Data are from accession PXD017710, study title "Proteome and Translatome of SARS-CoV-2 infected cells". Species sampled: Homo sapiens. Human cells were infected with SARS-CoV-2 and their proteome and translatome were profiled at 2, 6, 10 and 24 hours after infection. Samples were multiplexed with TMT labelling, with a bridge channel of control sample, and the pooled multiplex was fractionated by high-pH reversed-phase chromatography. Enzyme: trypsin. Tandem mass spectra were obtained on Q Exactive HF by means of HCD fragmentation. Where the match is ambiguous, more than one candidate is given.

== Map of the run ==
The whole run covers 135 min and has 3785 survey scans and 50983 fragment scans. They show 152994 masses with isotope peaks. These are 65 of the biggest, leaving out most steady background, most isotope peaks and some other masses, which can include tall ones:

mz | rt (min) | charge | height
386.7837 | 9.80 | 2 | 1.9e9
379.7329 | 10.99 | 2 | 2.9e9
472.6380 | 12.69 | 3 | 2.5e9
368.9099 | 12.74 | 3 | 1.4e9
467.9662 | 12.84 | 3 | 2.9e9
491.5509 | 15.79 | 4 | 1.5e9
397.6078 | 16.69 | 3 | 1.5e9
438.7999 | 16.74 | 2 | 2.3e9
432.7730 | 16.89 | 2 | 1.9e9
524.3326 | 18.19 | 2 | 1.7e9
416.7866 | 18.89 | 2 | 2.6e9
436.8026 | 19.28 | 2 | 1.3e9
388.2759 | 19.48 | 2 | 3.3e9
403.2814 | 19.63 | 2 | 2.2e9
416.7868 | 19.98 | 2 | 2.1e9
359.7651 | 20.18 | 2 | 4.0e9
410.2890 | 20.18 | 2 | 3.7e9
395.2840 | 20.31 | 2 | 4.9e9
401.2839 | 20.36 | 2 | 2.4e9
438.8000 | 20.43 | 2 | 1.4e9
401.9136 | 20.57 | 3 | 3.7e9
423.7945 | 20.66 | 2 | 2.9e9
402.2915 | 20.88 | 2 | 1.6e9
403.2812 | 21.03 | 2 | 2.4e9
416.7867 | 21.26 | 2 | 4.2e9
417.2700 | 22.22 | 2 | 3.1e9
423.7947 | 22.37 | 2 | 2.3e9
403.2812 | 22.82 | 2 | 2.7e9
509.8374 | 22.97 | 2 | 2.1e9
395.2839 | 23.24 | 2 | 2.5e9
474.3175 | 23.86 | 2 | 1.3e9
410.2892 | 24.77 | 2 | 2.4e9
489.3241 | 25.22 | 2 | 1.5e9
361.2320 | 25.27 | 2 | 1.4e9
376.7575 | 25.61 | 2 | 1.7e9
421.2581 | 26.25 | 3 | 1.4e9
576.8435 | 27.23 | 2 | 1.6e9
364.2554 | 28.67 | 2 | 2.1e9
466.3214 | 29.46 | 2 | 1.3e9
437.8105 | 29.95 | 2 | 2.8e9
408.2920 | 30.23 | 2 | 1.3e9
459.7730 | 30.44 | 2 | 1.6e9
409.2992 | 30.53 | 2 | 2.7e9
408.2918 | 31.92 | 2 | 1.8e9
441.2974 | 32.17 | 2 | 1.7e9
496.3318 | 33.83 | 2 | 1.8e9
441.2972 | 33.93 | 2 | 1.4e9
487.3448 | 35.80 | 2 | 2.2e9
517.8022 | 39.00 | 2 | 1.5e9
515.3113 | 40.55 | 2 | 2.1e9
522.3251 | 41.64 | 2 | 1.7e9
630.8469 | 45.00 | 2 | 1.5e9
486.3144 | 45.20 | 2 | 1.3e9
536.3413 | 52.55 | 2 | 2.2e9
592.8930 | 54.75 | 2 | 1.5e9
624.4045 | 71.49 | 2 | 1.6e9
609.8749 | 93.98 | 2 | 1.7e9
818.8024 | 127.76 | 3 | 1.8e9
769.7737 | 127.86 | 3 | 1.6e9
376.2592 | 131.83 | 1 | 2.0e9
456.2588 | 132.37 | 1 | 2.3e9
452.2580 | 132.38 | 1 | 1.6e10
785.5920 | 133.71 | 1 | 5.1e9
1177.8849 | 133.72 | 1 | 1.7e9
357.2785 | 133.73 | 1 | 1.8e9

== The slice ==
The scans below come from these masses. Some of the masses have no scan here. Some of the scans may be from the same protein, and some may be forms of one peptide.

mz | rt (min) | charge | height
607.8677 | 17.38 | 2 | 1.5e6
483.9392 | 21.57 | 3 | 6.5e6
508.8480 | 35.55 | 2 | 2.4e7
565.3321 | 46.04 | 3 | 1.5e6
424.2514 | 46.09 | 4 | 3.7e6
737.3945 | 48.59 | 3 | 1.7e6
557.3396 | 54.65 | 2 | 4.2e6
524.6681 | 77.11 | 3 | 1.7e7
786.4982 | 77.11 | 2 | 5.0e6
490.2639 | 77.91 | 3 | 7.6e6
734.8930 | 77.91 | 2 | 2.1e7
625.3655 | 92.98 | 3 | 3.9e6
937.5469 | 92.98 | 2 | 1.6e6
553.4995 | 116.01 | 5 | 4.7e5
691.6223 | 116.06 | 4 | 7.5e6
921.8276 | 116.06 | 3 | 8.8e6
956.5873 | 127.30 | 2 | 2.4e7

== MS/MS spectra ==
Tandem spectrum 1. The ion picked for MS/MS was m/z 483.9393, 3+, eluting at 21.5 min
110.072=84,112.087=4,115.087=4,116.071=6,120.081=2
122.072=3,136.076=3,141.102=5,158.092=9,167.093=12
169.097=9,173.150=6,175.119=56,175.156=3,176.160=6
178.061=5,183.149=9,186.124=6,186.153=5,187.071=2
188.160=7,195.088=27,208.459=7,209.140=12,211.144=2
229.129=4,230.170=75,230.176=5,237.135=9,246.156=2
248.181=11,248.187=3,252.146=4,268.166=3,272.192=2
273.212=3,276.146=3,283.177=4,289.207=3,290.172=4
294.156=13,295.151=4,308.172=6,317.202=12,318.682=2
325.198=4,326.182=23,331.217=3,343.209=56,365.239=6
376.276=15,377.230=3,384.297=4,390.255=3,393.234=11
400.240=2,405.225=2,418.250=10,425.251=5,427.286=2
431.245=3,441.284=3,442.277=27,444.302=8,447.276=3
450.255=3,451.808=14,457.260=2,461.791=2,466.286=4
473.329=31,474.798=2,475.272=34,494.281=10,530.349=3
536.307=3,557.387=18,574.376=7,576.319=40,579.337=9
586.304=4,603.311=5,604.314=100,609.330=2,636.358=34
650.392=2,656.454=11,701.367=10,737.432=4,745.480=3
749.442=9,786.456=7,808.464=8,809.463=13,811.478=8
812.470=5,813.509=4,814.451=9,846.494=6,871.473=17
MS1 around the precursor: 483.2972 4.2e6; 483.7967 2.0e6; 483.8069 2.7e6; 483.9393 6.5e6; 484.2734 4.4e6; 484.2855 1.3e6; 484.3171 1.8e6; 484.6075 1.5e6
Candidate: [+229.1629]-STGEPLGHVPAR (confidence 0.99)
From: Lipoma-preferred partner (LPP, Q93052)
Ions assigned: imm H = 110.072, imm R-NH3 = 112.087, int PA-CO = 141.102, y1-NH3 = 158.092, int GH-CO = 167.093, int PA = 169.097, y1 = 175.119, int PL-CO = 183.149, int GE = 187.071, int GH = 195.088, int HV-CO = 209.140, int PL = 211.144, y2-NH3 = 229.129, cleaved tag = 230.170, int HV = 237.135, y2 = 246.156, int PLG = 268.166, a1 = 289.207, y5^2 = 290.172, int GHV = 294.156, int LGH = 308.172, b1 = 317.202, y6^2 = 318.682, y3-H2O = 325.198, y3-NH3 = 326.182, y3 = 343.209, a2 = 390.255, b2-H2O = 400.240, int PLGH = 405.225, b2 = 418.250, y4-NH3 = 425.251, y4 = 442.277, a3 = 447.276, b3-H2O = 457.260, b3 = 475.272, a4 = 576.319, y5 = 579.337, b4-H2O = 586.304, b4 = 604.314, y6 = 636.358, b5 = 701.367, y7 = 749.442, a6 = 786.456, b6 = 814.451, y8 = 846.494, b7 = 871.473

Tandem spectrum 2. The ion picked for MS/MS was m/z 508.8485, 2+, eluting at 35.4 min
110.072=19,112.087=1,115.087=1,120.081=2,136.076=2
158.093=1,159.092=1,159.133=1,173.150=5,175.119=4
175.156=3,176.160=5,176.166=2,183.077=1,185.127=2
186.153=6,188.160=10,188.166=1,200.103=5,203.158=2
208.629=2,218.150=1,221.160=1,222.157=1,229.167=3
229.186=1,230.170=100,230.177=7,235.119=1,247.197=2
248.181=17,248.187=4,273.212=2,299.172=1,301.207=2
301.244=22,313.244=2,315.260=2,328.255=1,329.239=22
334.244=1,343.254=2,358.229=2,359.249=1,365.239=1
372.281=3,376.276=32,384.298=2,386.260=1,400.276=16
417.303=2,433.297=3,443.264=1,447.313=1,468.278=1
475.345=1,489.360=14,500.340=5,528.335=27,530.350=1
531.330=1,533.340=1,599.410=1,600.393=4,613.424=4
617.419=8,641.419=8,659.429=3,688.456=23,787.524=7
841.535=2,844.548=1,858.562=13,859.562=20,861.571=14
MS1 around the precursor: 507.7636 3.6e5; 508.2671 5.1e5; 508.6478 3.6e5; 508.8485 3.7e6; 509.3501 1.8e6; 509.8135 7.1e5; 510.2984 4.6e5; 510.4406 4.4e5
Candidate: unassigned

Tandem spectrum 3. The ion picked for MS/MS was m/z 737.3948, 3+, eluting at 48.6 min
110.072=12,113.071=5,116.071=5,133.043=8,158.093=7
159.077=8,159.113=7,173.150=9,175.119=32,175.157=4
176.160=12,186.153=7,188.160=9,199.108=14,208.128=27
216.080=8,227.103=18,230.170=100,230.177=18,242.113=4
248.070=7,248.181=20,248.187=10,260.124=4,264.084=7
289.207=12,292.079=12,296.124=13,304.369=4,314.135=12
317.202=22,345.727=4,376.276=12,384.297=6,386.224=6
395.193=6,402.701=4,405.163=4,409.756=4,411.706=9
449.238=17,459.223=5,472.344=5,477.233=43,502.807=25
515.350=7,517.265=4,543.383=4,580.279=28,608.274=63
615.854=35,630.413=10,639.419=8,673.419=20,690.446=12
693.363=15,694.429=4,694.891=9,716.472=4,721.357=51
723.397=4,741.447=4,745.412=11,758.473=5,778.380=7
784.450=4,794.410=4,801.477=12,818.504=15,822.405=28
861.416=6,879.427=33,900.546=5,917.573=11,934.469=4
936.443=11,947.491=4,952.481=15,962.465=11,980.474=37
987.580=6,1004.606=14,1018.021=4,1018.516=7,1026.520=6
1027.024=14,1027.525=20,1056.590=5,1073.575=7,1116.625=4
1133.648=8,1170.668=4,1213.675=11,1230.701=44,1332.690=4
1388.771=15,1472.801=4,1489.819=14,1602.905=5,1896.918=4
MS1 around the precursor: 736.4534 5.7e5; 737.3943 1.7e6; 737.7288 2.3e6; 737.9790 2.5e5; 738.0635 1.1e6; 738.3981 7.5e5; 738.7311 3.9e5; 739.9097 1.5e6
Candidate: [+229.1629]-SC[+57.0215]MLTGTPESVQSAK[+229.1629]R (confidence 0.99)
From: Far upstream element-binding protein 1 (FUBP1, Q96AE4)
Ions assigned: imm C(cam) = 133.043, y1-NH3 = 158.093, int TG = 159.077, y1 = 175.119, int TP = 199.108, int PE = 227.103, cleaved tag = 230.170, int TGT-H2O = 242.113, int TGT = 260.124, int C[+57.0215]M-CO = 264.084, a1 = 289.207, int C[+57.0215]M = 292.079, int PES-H2O = 296.124, int PES = 314.135, b1 = 317.202, y4^2 = 345.727, int C[+57.0215]ML = 405.163, y5^2 = 409.756, a2 = 449.238, b2-H2O = 459.223, b2 = 477.233, y7^2 = 502.807, y2-NH3 = 515.350, a3 = 580.279, b3 = 608.274, y9^2 = 615.854, y4-NH3 = 673.419, y4 = 690.446, a4 = 693.363, y11^2 = 694.891, b4 = 721.357, y12^2 = 745.412, a5 = 794.410, y5-NH3 = 801.477, y5 = 818.504, b5 = 822.405, b6-H2O = 861.416, b6 = 879.427, y6-NH3 = 900.546, y6 = 917.573, y15^2 = 947.491, a7 = 952.481, b7-H2O = 962.465, b7 = 980.474, y7-NH3 = 987.580, y7 = 1004.606, y8-NH3 = 1116.625, y8 = 1133.648, y9-NH3 = 1213.675, y9 = 1230.701, y11 = 1388.771, y12-NH3 = 1472.801, y12 = 1489.819, y13 = 1602.905

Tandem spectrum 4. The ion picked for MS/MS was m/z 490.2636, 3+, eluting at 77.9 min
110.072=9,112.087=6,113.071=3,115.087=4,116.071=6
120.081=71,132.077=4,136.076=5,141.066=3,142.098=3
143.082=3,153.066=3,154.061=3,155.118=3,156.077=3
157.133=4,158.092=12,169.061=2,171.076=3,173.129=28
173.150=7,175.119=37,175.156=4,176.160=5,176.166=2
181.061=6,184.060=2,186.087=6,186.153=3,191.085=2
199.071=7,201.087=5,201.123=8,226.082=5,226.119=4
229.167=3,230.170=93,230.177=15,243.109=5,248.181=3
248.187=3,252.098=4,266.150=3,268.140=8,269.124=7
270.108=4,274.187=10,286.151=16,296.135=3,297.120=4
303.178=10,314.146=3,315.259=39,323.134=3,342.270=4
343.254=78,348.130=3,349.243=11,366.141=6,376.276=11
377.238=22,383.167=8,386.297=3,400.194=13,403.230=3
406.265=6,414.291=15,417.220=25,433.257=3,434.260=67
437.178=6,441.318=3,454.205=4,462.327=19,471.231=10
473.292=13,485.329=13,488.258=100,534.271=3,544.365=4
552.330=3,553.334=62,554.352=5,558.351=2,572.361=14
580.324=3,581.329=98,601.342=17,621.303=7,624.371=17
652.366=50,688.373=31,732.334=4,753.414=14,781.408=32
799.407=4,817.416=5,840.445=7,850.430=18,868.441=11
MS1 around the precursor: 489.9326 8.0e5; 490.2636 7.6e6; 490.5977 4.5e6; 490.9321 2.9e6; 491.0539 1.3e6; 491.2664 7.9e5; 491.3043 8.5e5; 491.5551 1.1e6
Candidate: [+229.1629]-FGFAESIANQR (confidence 0.99)
From: Exosome complex component RRP45 (EXOSC9, Q06265)
Ions assigned: imm R-NH3 = 112.087, imm F = 120.081, y1-NH3 = 158.092, int SI-CO = 173.129, y1 = 175.119, int AN = 186.087, int AE = 201.087, int SI = 201.123, cleaved tag = 230.170, int NQ = 243.109, y2-NH3 = 286.151, y2 = 303.178, int ANQ = 314.146, a1 = 349.243, b1 = 377.238, y3-NH3 = 400.194, a2 = 406.265, y3 = 417.220, b2 = 434.260, y4-NH3 = 471.231, y4 = 488.258, a3 = 553.334, b3 = 581.329, y5 = 601.342, a4 = 624.371, b4 = 652.366, y6 = 688.373, a5 = 753.414, b5 = 781.408, y7-H2O = 799.407, y7 = 817.416, a6 = 840.445, b6-H2O = 850.430, b6 = 868.441

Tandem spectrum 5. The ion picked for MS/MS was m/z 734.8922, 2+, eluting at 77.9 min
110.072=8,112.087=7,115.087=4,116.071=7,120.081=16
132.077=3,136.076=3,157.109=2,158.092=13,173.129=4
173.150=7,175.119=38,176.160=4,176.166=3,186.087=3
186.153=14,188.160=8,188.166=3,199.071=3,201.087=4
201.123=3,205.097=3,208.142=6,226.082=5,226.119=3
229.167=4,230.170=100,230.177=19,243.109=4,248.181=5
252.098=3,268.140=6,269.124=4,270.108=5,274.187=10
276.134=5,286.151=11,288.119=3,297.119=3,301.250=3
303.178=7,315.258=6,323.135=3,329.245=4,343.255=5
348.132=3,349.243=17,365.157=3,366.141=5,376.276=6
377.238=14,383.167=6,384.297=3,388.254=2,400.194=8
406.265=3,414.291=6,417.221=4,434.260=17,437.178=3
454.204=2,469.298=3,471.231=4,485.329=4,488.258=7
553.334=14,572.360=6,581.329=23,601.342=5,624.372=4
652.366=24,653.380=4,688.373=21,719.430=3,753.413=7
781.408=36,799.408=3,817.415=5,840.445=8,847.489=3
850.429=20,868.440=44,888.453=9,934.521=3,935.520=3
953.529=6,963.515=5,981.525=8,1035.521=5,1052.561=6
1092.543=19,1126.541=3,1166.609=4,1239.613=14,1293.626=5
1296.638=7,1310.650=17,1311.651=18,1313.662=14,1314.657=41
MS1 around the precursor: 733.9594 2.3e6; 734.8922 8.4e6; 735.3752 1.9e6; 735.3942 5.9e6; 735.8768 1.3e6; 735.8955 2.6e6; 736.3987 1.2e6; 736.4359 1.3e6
The same neutral mass as scan 4, at another charge and at about the same time. Shared peaks include scan 4's b6, y1, y2, y3, y4, y5, y6 and y7.
Candidate: [+229.1629]-FGFAESIANQR (confidence 0.99)
From: Exosome complex component RRP45 (EXOSC9, Q06265)
Ions assigned: imm R-NH3 = 112.087, imm F = 120.081, y1-H2O = 157.109, y1-NH3 = 158.092, int SI-CO = 173.129, y1 = 175.119, int AN = 186.087, int AE = 201.087, int SI = 201.123, int GF = 205.097, cleaved tag = 230.170, int NQ = 243.109, int AES-H2O = 270.108, int GFA = 276.134, y2-NH3 = 286.151, int AES = 288.119, y2 = 303.178, a1 = 349.243, b1 = 377.238, y3-NH3 = 400.194, a2 = 406.265, y3 = 417.221, b2 = 434.260, y4-NH3 = 471.231, y4 = 488.258, a3 = 553.334, b3 = 581.329, y5 = 601.342, a4 = 624.372, b4 = 652.366, y6 = 688.373, a5 = 753.413, b5 = 781.408, y7-H2O = 799.408, y7 = 817.415, a6 = 840.445, b6-H2O = 850.429, b6 = 868.440, y8 = 888.453, a7 = 953.529, b7-H2O = 963.515, b7 = 981.525, y9 = 1035.521, b8 = 1052.561, y10 = 1092.543, b9 = 1166.609
Likely interfering peptide: [+229.1629]-LAASFQSMEVR (2+, m/z 734.40): y2 = 274.187, b2 = 414.291, b3 = 485.329, b4 = 572.360, b5 = 719.430, b6 = 847.489, b7 = 934.521

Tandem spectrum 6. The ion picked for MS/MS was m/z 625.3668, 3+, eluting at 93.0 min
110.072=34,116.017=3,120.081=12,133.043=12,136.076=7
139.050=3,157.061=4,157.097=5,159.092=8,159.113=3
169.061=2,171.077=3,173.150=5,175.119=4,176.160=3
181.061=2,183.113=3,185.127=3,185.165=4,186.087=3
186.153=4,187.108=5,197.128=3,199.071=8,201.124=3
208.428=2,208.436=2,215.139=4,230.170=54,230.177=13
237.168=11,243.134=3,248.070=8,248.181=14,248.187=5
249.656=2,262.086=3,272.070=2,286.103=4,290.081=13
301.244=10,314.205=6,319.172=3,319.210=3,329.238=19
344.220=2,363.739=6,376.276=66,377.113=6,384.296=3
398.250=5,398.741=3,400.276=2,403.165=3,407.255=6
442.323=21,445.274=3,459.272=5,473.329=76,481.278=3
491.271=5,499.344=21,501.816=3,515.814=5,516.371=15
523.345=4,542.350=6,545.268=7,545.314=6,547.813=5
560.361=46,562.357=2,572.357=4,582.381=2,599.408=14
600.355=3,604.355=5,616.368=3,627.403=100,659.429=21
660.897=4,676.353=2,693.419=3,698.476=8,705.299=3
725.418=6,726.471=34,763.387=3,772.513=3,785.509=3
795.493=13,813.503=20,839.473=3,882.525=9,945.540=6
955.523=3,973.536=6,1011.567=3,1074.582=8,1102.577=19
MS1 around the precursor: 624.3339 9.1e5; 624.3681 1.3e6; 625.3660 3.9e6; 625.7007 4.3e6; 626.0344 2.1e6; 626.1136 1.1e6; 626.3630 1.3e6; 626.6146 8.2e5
Candidate: [+229.1629]-VLGQVSC[+57.0215]ELVSPK[+229.1629] (confidence 0.99)
From: Exosome complex component RRP45 (EXOSC9, Q06265)
Ions assigned: imm C(cam) = 133.043, int VS-CO = 159.113, int GQ = 186.087, int VS = 187.108, int EL-CO = 215.139, cleaved tag = 230.170, y2^2 = 237.168, int EL = 243.134, int SC[+57.0215] = 248.070, int C[+57.0215]E-CO = 262.086, int C[+57.0215]E-H2O = 272.070, int C[+57.0215]E = 290.081, a1 = 301.244, b1 = 329.238, y1 = 376.276, int SC[+57.0215]E = 377.113, int C[+57.0215]EL = 403.165, b2 = 442.323, y2 = 473.329, b3 = 499.344, y3-H2O = 542.350, y3 = 560.361, a4 = 599.408, b4 = 627.403, y4 = 659.429, a5 = 698.476, b5 = 726.471, y5 = 772.513, a6 = 785.509, b6-H2O = 795.493, b6 = 813.503, a7 = 945.540, b7-H2O = 955.523, b7 = 973.536, a8 = 1074.582, b8 = 1102.577

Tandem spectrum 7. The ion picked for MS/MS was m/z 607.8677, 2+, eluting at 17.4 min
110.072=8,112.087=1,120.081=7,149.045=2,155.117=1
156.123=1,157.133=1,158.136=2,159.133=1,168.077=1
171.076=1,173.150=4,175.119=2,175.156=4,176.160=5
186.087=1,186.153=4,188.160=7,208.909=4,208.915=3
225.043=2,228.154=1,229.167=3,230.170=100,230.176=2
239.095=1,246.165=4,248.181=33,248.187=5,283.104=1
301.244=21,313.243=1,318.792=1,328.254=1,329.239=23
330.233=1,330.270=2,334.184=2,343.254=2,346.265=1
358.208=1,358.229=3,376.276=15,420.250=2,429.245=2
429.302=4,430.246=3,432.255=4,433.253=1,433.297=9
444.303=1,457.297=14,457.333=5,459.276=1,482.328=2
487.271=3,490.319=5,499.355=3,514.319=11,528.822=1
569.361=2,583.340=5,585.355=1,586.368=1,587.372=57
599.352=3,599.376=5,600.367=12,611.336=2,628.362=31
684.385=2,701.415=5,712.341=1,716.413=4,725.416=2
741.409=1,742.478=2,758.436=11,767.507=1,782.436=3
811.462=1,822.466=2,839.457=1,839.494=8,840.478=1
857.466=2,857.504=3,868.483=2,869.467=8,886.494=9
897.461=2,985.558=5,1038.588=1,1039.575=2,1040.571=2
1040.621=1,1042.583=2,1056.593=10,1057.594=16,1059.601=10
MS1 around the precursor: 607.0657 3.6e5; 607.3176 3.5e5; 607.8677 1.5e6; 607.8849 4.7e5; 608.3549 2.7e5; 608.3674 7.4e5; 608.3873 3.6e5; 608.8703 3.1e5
Candidate: [+229.1629]-VQGNPGGK[+229.1629] (confidence 0.99)
From: Lipoma-preferred partner (LPP, Q93052)
Ions assigned: cleaved tag = 230.170, a1 = 301.244, b1 = 329.239, y1 = 376.276, a2 = 429.302, y2 = 433.297, b2 = 457.297, y3 = 490.319, b3 = 514.319, y4-H2O = 569.361, y4 = 587.372, precursor-NH3^2 = 599.352, a4 = 600.367, b4-NH3 = 611.336, b4 = 628.362, y5-NH3 = 684.385, y5 = 701.415, b5 = 725.416, y6-NH3 = 741.409, y6 = 758.436, b6 = 782.436, a7 = 811.462, b7 = 839.457, y7-NH3 = 869.467, y7 = 886.494

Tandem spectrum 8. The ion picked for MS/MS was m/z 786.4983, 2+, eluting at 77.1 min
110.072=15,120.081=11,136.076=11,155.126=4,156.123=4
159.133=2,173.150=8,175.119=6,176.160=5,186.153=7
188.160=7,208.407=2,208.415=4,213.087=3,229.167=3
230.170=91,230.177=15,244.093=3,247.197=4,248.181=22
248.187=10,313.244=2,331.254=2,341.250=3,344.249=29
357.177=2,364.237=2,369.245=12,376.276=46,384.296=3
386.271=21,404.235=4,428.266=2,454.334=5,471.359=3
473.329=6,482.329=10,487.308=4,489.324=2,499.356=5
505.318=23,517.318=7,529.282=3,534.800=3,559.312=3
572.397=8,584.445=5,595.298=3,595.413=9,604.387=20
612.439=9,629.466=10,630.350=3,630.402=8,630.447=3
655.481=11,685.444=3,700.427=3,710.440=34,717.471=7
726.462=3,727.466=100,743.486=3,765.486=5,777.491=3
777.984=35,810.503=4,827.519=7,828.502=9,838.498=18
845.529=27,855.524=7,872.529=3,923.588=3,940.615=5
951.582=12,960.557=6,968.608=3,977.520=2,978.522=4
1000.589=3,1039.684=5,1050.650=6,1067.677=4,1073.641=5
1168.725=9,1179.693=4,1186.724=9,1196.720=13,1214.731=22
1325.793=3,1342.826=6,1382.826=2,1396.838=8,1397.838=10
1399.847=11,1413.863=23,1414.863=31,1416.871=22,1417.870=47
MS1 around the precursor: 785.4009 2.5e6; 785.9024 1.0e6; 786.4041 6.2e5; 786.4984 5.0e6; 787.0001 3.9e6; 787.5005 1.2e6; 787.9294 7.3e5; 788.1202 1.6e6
Candidate: [+229.1629]-RLLDQIVEK[+229.1629] (confidence 0.99)
From: Far upstream element-binding protein 1 (FUBP1, Q96AE4)
Ions assigned: cleaved tag = 230.170, int DQ = 244.093, int LDQ = 357.177, b4^2 = 364.237, y1 = 376.276, b1 = 386.271, b5^2 = 428.266, a2 = 471.359, b2-NH3 = 482.329, y2-H2O = 487.308, b2 = 499.356, y2 = 505.318, a3 = 584.445, b3-NH3 = 595.413, y3 = 604.387, b3 = 612.439, b4-NH3 = 710.440, y4 = 717.471, b4 = 727.466, precursor-H2O^2 = 777.491, precursor-NH3^2 = 777.984, y5-H2O = 827.519, y5-NH3 = 828.502, b5-NH3 = 838.498, y5 = 845.529, b5 = 855.524, a6 = 940.615, b6-NH3 = 951.582, y6 = 960.557, b6 = 968.608, a7 = 1039.684, b7-NH3 = 1050.650, b7 = 1067.677, y7 = 1073.641, a8 = 1168.725, b8-NH3 = 1179.693, y8 = 1186.724, b8 = 1196.720

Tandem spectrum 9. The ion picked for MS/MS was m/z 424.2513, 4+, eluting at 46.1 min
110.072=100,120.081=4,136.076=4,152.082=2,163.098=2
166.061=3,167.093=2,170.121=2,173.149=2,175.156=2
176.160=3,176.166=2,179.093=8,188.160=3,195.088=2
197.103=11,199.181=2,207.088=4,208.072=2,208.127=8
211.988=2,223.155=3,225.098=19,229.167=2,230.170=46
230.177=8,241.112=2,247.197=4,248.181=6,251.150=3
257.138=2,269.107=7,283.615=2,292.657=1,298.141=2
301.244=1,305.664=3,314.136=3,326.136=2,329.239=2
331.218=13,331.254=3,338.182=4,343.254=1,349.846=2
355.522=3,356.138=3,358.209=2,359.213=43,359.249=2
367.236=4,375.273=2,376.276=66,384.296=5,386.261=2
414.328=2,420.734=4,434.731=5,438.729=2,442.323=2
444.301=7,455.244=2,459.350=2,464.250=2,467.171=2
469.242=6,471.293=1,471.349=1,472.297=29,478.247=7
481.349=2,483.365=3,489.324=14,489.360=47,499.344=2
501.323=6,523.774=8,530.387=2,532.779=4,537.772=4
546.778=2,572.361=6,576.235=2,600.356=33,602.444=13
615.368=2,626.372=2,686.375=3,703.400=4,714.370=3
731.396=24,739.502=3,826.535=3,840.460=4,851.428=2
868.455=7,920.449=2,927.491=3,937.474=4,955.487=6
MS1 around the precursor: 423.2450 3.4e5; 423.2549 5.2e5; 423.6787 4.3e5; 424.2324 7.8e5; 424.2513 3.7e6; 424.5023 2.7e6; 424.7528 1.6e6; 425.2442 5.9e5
Candidate: [+229.1629]-ELQMHSHLLK[+229.1629] (confidence 0.99)
From: 2-oxoadipate dehydrogenase complex component E1 (DHTKD1, Q96HY7)
Ions assigned: imm H = 110.072, int HS-CO = 197.103, int HS-H2O = 207.088, int HL-CO = 223.155, int HS = 225.098, cleaved tag = 230.170, int MH-CO = 241.112, int HL = 251.150, int MH = 269.107, a1 = 331.218, int SHL = 338.182, int MHS = 356.138, b1 = 359.213, y1-NH3 = 359.249, y1 = 376.276, b5^2 = 434.731, a2 = 444.301, b6-H2O^2 = 469.242, y2-H2O = 471.349, b2 = 472.297, b6^2 = 478.247, y2 = 489.360, b7-H2O^2 = 537.772, b7^2 = 546.778, a3 = 572.361, b3 = 600.356, y3 = 602.444, a4 = 703.400, b4-NH3 = 714.370, b4 = 731.396, y4 = 739.502, y5 = 826.535, a5 = 840.460, b5-NH3 = 851.428, b5 = 868.455, a6 = 927.491, b6-H2O = 937.474, b6 = 955.487

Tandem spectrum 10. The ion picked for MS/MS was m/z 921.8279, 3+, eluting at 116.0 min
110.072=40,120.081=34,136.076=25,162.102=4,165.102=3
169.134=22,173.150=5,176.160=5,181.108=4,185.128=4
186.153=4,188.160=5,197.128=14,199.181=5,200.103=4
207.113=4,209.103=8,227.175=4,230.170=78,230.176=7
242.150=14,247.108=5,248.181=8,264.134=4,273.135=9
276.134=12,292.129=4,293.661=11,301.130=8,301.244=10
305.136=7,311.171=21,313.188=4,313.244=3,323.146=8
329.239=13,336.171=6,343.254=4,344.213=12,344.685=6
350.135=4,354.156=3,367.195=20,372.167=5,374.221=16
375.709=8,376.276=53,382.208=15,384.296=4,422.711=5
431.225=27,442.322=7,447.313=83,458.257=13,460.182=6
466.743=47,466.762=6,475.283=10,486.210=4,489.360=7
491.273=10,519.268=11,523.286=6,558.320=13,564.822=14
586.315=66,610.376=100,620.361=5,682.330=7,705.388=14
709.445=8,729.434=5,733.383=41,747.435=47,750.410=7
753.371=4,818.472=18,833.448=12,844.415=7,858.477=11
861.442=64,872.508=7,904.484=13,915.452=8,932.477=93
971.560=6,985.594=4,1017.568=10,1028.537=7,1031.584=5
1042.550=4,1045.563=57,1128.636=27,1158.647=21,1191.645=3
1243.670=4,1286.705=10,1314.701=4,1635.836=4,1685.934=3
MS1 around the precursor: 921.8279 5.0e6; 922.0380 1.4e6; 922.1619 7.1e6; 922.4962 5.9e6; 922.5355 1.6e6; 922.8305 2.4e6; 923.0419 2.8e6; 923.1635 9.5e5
Candidate: [+229.1629]-NNQFQALLQYADPVNAHYAK[+229.1629] (confidence 0.99)
From: Polypyrimidine tract-binding protein 3 (PTBP3, O95758)
Ions assigned: imm H = 110.072, imm F = 120.081, imm Y = 136.076, int PV-CO = 169.134, int AH-CO = 181.108, int AL = 185.128, int PV = 197.128, int LL-CO = 199.181, int QA = 200.103, int AH = 209.103, int LL = 227.175, cleaved tag = 230.170, int LQ = 242.150, int QY-CO = 264.134, int HY-CO = 273.135, int QF = 276.134, int QY = 292.129, int HY = 301.130, int PVN = 311.171, int QAL = 313.188, int NAH = 323.146, b1 = 344.213, int YAD = 350.135, int AHY = 372.167, y4^2 = 374.221, y1 = 376.276, int PVNA = 382.208, y2 = 447.313, b2 = 458.257, y6^2 = 466.762, int NAHY = 486.210, int PVNAH = 519.268, a3 = 558.320, y8^2 = 564.822, b3 = 586.315, y3 = 610.376, int PVNAHY = 682.330, a4 = 705.388, b4 = 733.383, y4 = 747.435, y5 = 818.472, a5 = 833.448, b5-NH3 = 844.415, b5 = 861.442, a6 = 904.484, b6-NH3 = 915.452, b6 = 932.477, a7 = 1017.568, b7-NH3 = 1028.537, y7 = 1031.584, b7 = 1045.563, y8 = 1128.636, b8 = 1158.647, y9 = 1243.670, b9 = 1286.705, y10 = 1314.701, b12 = 1635.836

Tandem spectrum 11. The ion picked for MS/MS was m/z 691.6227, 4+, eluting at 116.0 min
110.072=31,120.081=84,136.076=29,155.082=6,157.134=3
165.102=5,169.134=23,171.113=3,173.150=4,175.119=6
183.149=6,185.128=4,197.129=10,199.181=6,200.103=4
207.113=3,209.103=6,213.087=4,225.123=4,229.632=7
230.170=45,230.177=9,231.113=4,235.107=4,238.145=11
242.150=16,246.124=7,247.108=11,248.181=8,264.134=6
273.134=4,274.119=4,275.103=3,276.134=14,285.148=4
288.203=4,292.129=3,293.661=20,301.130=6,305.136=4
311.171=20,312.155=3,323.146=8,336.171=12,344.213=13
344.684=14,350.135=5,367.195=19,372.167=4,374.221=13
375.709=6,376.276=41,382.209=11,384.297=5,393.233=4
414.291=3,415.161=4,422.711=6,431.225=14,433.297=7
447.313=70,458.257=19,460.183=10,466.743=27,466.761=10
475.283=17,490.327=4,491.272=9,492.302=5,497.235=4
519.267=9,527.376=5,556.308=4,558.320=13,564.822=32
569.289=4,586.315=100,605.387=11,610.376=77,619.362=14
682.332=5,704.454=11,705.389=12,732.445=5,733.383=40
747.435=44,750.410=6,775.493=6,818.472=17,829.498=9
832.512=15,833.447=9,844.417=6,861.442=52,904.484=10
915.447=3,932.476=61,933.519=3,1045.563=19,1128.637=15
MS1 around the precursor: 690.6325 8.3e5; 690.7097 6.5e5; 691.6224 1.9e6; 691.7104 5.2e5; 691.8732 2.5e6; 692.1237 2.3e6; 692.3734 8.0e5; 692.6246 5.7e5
Same neutral mass as scan 10, at another charge and at about the same time. The peaks in common include that scan's y2, y3, y4, y4^2, y5, y6^2, y8 and y8^2.
Candidate: [+229.1629]-NNQFQALLQYADPVNAHYAK[+229.1629] (confidence 0.99)
From: Polypyrimidine tract-binding protein 3 (PTBP3, O95758)
Ions assigned: imm H = 110.072, imm F = 120.081, imm Y = 136.076, int AL-CO = 157.134, int PV-CO = 169.134, int AL = 185.128, int PV = 197.129, int QA = 200.103, int YA-CO = 207.113, int AH = 209.103, int DP = 213.087, cleaved tag = 230.170, int YA = 235.107, int LQ = 242.150, int QY-CO = 264.134, int HY-CO = 273.134, int QF = 276.134, int QY = 292.129, int HY = 301.130, int PVN = 311.171, int DPV = 312.155, int NAH = 323.146, b1 = 344.213, int YAD = 350.135, int AHY = 372.167, y4^2 = 374.221, y1 = 376.276, int PVNA = 382.209, y2 = 447.313, b2 = 458.257, y6^2 = 466.761, int PVNAH = 519.267, y8-NH3^2 = 556.308, a3 = 558.320, y8^2 = 564.822, b3-NH3 = 569.289, b3 = 586.315, y3 = 610.376, int PVNAHY = 682.332, a4 = 705.389, b4 = 733.383, y4 = 747.435, y5 = 818.472, a5 = 833.447, b5-NH3 = 844.417, b5 = 861.442, a6 = 904.484, b6-NH3 = 915.447, b6 = 932.476, b7 = 1045.563, y8 = 1128.637

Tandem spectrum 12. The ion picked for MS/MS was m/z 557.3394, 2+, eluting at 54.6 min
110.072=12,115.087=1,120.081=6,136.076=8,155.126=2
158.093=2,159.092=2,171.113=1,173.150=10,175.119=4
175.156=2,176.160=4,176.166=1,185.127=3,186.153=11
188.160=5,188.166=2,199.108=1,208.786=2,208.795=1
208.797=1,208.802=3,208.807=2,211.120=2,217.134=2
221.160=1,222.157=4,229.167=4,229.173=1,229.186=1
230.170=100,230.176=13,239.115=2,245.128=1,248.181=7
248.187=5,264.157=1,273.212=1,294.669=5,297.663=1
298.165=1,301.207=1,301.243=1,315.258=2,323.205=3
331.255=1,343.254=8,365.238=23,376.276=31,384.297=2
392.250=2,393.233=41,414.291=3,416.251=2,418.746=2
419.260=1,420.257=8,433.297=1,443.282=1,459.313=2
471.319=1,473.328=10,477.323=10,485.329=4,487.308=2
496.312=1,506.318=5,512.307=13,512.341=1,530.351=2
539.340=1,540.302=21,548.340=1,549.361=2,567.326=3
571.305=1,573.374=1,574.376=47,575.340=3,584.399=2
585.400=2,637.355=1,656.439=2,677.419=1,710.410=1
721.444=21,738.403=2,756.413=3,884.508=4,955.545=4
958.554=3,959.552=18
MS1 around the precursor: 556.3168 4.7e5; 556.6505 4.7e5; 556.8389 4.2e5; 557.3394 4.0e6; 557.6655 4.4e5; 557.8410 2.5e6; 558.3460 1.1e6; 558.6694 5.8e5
Candidate: no confident match

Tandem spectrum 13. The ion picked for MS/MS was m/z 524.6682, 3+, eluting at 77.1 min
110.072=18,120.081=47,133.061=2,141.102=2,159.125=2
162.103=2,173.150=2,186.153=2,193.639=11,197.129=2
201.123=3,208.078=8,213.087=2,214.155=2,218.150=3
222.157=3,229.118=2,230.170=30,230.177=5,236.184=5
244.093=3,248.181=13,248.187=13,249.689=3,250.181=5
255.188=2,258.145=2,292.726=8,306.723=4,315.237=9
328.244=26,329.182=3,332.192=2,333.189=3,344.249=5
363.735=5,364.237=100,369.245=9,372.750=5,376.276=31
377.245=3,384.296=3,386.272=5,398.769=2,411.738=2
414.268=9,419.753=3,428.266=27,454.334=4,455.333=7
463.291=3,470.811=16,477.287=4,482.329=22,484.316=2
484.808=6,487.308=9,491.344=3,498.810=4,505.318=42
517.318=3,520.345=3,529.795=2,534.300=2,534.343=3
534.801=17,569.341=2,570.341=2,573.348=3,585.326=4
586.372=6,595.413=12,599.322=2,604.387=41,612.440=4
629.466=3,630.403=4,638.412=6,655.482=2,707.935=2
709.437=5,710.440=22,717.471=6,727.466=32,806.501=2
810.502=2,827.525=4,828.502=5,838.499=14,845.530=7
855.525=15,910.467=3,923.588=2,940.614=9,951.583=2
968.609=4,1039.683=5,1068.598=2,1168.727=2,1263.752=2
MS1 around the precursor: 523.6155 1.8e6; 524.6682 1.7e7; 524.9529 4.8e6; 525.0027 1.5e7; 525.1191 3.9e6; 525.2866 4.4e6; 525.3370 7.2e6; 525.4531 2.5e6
Same neutral mass as scan 8, in a different charge state and at about the same time. Shared peaks include that scan's b5, b5^2, b6, y1, y2, y3, y4 and y5.
Candidate: [+229.1629]-RLLDQIVEK[+229.1629] (confidence 0.99)
From: Far upstream element-binding protein 1 (FUBP1, Q96AE4)
Ions assigned: b1^2 = 193.639, int LD-CO = 201.123, int LD = 229.118, cleaved tag = 230.170, int DQ = 244.093, b2^2 = 250.181, b3^2 = 306.723, b4^2 = 364.237, y1 = 376.276, b1 = 386.272, b5-NH3^2 = 419.753, b5^2 = 428.266, b2-NH3 = 482.329, b6^2 = 484.808, y2-H2O = 487.308, y2 = 505.318, b7^2 = 534.343, y3-H2O = 586.372, b3-NH3 = 595.413, y3 = 604.387, b3 = 612.440, b4-NH3 = 710.440, y4 = 717.471, b4 = 727.466, y5-H2O = 827.525, y5-NH3 = 828.502, b5-NH3 = 838.499, y5 = 845.530, b5 = 855.525, a6 = 940.614, b6-NH3 = 951.583, b6 = 968.609

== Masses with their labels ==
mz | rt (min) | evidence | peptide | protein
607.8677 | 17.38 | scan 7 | [+229.1629]-VQGNPGGK[+229.1629] | LPP
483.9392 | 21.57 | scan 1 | [+229.1629]-STGEPLGHVPAR | LPP
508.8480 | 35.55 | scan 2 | unknown | -
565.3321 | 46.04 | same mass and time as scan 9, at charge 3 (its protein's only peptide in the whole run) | [+229.1629]-ELQMHSHLLK[+229.1629] | DHTKD1 (rests on one peptide)
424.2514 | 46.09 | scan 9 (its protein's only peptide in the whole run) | [+229.1629]-ELQMHSHLLK[+229.1629] | DHTKD1 (rests on one peptide)
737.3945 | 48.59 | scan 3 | [+229.1629]-SC[+57.0215]MLTGTPESVQSAK[+229.1629]R | FUBP1
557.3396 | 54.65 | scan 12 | unknown | -
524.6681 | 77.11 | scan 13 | [+229.1629]-RLLDQIVEK[+229.1629] | FUBP1
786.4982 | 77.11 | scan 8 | [+229.1629]-RLLDQIVEK[+229.1629] | FUBP1
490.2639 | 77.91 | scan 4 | [+229.1629]-FGFAESIANQR | EXOSC9
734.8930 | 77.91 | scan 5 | [+229.1629]-FGFAESIANQR | EXOSC9
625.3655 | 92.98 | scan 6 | [+229.1629]-VLGQVSC[+57.0215]ELVSPK[+229.1629] | EXOSC9
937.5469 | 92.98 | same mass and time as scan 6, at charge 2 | [+229.1629]-VLGQVSC[+57.0215]ELVSPK[+229.1629] | EXOSC9
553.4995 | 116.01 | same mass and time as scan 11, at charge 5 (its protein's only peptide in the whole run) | [+229.1629]-NNQFQALLQYADPVNAHYAK[+229.1629] | PTBP3 (rests on one peptide)
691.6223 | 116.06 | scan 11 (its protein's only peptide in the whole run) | [+229.1629]-NNQFQALLQYADPVNAHYAK[+229.1629] | PTBP3 (rests on one peptide)
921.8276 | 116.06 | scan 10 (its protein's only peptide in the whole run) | [+229.1629]-NNQFQALLQYADPVNAHYAK[+229.1629] | PTBP3 (rests on one peptide)
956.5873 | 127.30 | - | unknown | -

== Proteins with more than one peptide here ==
- Scans 1 and 7: 2 peptides of Lipoma-preferred partner (LPP, Q93052). These scans cover residues 11-22 and 101-108 of its 612 residues.
- Scans 3, 8 and 13: 2 peptides of Far upstream element-binding protein 1 (FUBP1, Q96AE4). These scans cover residues 147-170 of its 644 residues.
- Scans 4, 5 and 6: 2 peptides of Exosome complex component RRP45 (EXOSC9, Q06265). These scans cover residues 55-67 and 282-292 of its 439 residues.